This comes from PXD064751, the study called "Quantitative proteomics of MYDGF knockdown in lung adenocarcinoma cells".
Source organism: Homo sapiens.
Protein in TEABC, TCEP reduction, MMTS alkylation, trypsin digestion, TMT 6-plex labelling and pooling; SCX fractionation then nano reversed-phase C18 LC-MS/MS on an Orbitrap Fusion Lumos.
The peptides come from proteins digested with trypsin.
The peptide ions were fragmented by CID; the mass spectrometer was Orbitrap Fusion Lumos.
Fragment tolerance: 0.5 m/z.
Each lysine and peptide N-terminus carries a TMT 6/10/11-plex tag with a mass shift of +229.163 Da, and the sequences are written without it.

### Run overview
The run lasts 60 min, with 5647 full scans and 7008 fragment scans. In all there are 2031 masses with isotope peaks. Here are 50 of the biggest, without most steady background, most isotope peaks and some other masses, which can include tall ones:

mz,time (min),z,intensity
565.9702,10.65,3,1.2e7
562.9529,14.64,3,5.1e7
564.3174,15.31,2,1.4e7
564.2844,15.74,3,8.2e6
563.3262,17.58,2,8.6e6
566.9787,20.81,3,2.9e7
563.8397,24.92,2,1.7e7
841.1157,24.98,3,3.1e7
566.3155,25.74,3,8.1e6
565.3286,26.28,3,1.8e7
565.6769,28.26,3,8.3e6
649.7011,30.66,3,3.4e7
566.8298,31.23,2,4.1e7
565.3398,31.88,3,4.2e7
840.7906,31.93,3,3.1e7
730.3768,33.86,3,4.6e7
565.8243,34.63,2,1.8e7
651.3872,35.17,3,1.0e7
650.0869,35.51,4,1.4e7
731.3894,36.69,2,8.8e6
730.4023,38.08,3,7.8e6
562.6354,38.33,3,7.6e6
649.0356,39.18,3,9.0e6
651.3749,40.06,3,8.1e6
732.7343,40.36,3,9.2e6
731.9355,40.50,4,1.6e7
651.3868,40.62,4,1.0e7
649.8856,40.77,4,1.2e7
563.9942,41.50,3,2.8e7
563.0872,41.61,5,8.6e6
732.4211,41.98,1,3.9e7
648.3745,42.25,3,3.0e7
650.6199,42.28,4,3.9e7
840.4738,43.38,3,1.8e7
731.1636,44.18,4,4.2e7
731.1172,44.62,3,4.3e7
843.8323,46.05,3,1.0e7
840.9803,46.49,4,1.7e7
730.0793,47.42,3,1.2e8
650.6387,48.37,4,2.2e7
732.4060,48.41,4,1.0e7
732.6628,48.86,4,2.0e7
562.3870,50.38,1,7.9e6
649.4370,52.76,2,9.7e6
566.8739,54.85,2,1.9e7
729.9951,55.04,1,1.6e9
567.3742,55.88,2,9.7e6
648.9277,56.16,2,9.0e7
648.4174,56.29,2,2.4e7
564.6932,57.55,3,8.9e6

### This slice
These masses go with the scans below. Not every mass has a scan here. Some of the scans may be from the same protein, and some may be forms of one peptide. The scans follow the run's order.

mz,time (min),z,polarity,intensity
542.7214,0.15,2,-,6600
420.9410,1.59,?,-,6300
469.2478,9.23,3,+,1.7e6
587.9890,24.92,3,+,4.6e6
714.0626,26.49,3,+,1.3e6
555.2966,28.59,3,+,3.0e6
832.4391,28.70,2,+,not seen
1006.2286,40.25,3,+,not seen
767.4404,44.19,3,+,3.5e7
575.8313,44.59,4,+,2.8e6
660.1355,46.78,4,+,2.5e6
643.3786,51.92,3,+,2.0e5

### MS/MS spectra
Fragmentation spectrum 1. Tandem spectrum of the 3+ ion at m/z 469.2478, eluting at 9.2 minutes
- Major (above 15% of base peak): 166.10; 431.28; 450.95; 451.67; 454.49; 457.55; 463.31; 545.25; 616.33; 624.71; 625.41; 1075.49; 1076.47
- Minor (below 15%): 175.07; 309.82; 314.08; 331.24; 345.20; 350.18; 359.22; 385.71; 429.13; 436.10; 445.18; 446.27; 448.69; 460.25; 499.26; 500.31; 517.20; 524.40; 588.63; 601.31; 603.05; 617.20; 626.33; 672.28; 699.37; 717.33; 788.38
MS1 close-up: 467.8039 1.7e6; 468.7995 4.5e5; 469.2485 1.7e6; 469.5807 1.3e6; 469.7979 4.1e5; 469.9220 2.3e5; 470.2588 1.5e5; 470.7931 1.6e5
Hits: {"EGEATATADRR": "secure"}
Peak identities:
  175.07 y1+
  331.24 y2+
  166.10 y2++
  446.27 y3+
  309.82 y5++
  345.20 y6++
  431.28 y8++
  524.40 y10++
  359.22 b1+
  545.25 b3+
  717.33 b5+
  788.38 b6+
  445.18 b7++
  1075.49 b9+
  314.08 y2-NH3+
  429.13 y3-NH3+
  499.26 y4-H2O+
  500.31 y4-NH3+
  601.31 y5-NH3+
  672.28 y6-NH3+
  699.37 b5-H2O+
  385.71 b6-H2O++
  436.10 b7-H2O++
  350.18 b5-H2O++ or y10+++
  616.33 b4+ or b10++
  463.31 precursor-H2O+++
  1076.47 b9+ isotope

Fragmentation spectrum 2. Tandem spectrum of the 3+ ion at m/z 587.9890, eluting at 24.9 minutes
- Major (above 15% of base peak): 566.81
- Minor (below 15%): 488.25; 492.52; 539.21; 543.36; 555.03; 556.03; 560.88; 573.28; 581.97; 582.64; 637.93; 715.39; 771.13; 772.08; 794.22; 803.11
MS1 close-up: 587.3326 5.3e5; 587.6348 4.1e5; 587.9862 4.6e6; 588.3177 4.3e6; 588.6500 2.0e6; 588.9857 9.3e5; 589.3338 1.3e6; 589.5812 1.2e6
Hits: {"EELNLTANRLM(ox)GR": "probable"}
Peak identities:
  715.39 b4+

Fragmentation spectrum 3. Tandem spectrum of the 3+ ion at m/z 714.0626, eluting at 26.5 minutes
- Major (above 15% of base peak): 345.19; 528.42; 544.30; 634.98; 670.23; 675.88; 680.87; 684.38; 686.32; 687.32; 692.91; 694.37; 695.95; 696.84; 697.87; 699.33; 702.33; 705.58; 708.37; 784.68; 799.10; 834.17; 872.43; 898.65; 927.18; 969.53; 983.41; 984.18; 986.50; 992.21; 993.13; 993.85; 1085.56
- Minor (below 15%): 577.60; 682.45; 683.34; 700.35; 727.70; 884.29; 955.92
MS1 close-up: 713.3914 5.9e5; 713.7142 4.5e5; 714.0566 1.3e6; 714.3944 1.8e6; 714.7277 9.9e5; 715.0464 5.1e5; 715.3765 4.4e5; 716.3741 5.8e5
Hits: {"AQDRLIEVNGQNVEGLR": "secure"}
Peak identities:
  345.19 y3+
  872.43 y8+
  986.50 y9+
  1085.56 y10+
  799.10 y14++
  544.30 b3+
  528.42 b7++
  634.98 b9++
  727.70 b11++
  784.68 b12++
  834.17 b13++
  898.65 b14++
  927.18 b15++
  983.41 b16++
  682.45 b4-H2O+
  708.37 precursor-H2O+++

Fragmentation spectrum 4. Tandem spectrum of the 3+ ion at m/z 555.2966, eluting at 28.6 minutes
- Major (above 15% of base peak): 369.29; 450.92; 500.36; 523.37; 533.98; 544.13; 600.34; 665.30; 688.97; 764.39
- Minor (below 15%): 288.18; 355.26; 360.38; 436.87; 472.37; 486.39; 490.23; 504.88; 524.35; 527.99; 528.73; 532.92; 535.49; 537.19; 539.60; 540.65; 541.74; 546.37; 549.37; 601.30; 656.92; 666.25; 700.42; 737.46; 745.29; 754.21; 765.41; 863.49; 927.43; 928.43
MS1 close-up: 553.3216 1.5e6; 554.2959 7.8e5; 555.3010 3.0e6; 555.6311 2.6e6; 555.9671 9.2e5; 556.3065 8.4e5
Hits: {"ELQHYVTM(ox)ELR": "secure"}
Peak identities:
  288.18 y2+
  665.30 y5+
  764.39 y6+
  927.43 y7+
  532.92 y8++
  472.37 b2+
  600.34 b3+
  737.46 b4+
  369.29 b4++
  450.92 b5++
  500.36 b6++
  688.97 b9++
  745.29 b10++
  541.74 b7-H2O++
  601.30 b3+ isotope
  666.25 y5+ isotope
  765.41 y6+ isotope
  928.43 y7+ isotope

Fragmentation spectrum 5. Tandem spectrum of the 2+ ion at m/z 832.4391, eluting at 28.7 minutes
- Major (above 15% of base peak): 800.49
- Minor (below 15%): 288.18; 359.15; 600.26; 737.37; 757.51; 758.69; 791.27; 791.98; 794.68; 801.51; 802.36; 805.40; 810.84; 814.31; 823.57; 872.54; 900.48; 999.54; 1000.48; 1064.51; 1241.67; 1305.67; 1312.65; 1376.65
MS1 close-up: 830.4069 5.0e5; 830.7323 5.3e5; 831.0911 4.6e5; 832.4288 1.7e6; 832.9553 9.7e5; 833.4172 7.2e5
Same neutral mass as scan 4, at another charge and at about the same time. Recurring here: that scan's b3+, b4+ and y2+.
Hits: {"ELQHYVTM(ox)ELR": "probable"}
Peak identities:
  288.18 y2+
  359.15 b1+
  600.26 b3+
  737.37 b4+
  900.48 b5+
  999.54 b6+
  1376.65 b9+
  1000.48 b6+ isotope

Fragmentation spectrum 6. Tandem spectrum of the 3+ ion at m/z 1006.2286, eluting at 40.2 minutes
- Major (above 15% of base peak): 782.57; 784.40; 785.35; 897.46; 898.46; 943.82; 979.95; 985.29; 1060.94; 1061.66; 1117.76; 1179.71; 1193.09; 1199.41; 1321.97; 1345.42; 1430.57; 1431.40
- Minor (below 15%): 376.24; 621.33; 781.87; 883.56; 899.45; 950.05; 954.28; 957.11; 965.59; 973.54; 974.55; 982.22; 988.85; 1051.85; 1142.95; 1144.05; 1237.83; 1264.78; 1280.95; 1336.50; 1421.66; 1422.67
Hits: {"VEYYIPGSTTNPEVFKLEDK": "secure"}
Peak identities:
  376.24 y1+
  1237.83 y6+
  781.87 y9++
  1060.94 y15++
  621.33 b3+
  784.40 b4+
  897.46 b5+
  1142.95 b16++
  1199.41 b17++
  974.55 y13-H2O++

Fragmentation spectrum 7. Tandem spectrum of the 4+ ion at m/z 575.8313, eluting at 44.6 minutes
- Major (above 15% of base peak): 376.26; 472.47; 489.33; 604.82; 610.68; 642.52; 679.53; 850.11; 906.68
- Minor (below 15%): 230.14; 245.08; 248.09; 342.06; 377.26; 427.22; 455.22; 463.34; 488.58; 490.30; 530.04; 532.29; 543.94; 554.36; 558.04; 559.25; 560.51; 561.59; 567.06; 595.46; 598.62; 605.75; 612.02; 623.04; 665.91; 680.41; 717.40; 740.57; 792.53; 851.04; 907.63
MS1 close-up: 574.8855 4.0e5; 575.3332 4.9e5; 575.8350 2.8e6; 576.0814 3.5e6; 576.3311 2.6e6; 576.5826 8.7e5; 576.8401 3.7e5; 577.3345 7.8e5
Hits: {"LHLFPDEYIPEDILK": "secure"}
Peak identities:
  376.26 y1+
  489.33 y2+
  610.68 y8++
  740.57 b4+
  623.04 b8++
  679.53 b9++
  792.53 b11++
  850.11 b12++
  906.68 b13++
  472.47 y6++ or y2-NH3+
  377.26 y1+ isotope
  490.30 y2+ isotope

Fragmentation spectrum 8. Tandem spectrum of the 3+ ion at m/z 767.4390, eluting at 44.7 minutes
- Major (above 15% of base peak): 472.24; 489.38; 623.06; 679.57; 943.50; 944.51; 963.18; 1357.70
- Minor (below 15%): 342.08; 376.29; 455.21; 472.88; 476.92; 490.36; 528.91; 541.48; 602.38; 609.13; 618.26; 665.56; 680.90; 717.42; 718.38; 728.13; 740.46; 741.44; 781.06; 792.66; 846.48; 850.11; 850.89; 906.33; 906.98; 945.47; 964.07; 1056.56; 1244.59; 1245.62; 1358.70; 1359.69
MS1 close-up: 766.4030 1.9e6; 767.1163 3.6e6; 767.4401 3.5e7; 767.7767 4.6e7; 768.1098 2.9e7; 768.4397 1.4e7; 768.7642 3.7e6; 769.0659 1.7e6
The same neutral mass as scan 7, in a different charge state and at about the same time. Shared peaks include that scan's b4+, b8++, b9++, b11++, b12++, b13++, y1+ and y2+.
Hits: {"LHLFPDEYIPEDILK": "secure"}
Peak identities:
  376.29 y1+
  489.38 y2+
  602.38 y3+
  717.42 y4+
  846.48 y5+
  943.50 y6+
  1056.56 y7+
  528.91 y7++
  740.46 b4+
  476.92 b6++
  541.48 b7++
  1244.59 b8+
  623.06 b8++
  1357.70 b9+
  679.57 b9++
  728.13 b10++
  792.66 b11++
  850.11 b12++
  906.33 b13++
  963.18 b14++
  472.24 y6++ or y2-NH3+
  490.36 y2+ isotope
  718.38 y4+ isotope
  741.44 b4+ isotope
  944.51 y6+ isotope
  1245.62 b8+ isotope
  1358.70 b9+ isotope

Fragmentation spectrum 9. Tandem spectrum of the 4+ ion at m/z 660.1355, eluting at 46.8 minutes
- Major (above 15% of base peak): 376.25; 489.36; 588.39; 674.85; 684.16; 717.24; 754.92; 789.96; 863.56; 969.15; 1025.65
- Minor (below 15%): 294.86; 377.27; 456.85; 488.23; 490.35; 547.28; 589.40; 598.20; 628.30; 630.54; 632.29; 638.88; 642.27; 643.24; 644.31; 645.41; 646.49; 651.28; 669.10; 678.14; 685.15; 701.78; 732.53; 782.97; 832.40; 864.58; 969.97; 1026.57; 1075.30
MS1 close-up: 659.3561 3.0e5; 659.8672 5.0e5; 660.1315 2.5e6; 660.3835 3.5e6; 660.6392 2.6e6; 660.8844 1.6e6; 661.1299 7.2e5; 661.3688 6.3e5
Hits: {"GM(ox)LDPLEVHLLDFPNIVIK": "secure"}
Peak identities:
  376.25 y1+
  489.36 y2+
  588.39 y3+
  294.86 y3++
  456.85 y6++
  547.28 b3+
  732.53 b11++
  789.96 b12++
  863.56 b13++
  969.15 b15++
  1025.65 b16++
  1075.30 b17++
  377.27 y1+ isotope
  490.35 y2+ isotope
  589.40 y3+ isotope

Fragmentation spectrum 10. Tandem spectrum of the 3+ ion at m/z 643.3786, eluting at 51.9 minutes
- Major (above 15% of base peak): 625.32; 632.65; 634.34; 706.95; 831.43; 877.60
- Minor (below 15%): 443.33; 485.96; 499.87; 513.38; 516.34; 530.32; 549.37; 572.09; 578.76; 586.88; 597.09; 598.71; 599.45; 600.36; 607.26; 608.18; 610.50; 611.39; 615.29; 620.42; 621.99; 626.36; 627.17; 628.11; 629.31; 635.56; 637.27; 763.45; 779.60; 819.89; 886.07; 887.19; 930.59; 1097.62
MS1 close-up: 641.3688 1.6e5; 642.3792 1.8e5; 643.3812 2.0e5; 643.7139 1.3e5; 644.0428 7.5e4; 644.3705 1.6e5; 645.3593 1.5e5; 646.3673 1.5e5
Hits: {"LRELGSLVWELLDR": "secure"}
Peak identities:
  516.34 y4+
  831.43 y6+
  930.59 y7+
  443.33 b6++
  499.87 b7++
  1097.62 b8+
  549.37 b8++
  763.45 b11++
  877.60 b13++
  513.38 y8-H2O++
  610.50 b3-H2O+

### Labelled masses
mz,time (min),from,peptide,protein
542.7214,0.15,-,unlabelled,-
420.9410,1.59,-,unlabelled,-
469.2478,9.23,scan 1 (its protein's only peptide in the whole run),EGEATATADRR,AHNAK2 (rests on one peptide)
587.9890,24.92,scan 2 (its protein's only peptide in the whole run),EELNLTANRLM(ox)GR,BAG2 (rests on one peptide)
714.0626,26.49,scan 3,AQDRLIEVNGQNVEGLR,NHERF2
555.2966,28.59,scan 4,ELQHYVTM(ox)ELR,MTOR
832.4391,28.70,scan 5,ELQHYVTM(ox)ELR,MTOR
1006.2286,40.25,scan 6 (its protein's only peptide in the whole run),VEYYIPGSTTNPEVFKLEDK,CDCP1 (rests on one peptide)
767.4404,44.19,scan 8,LHLFPDEYIPEDILK,MRPL13
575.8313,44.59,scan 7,LHLFPDEYIPEDILK,MRPL13
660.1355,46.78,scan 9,GM(ox)LDPLEVHLLDFPNIVIK,PRPF8
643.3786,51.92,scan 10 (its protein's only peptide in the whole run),LRELGSLVWELLDR,NDOR1 (rests on one peptide)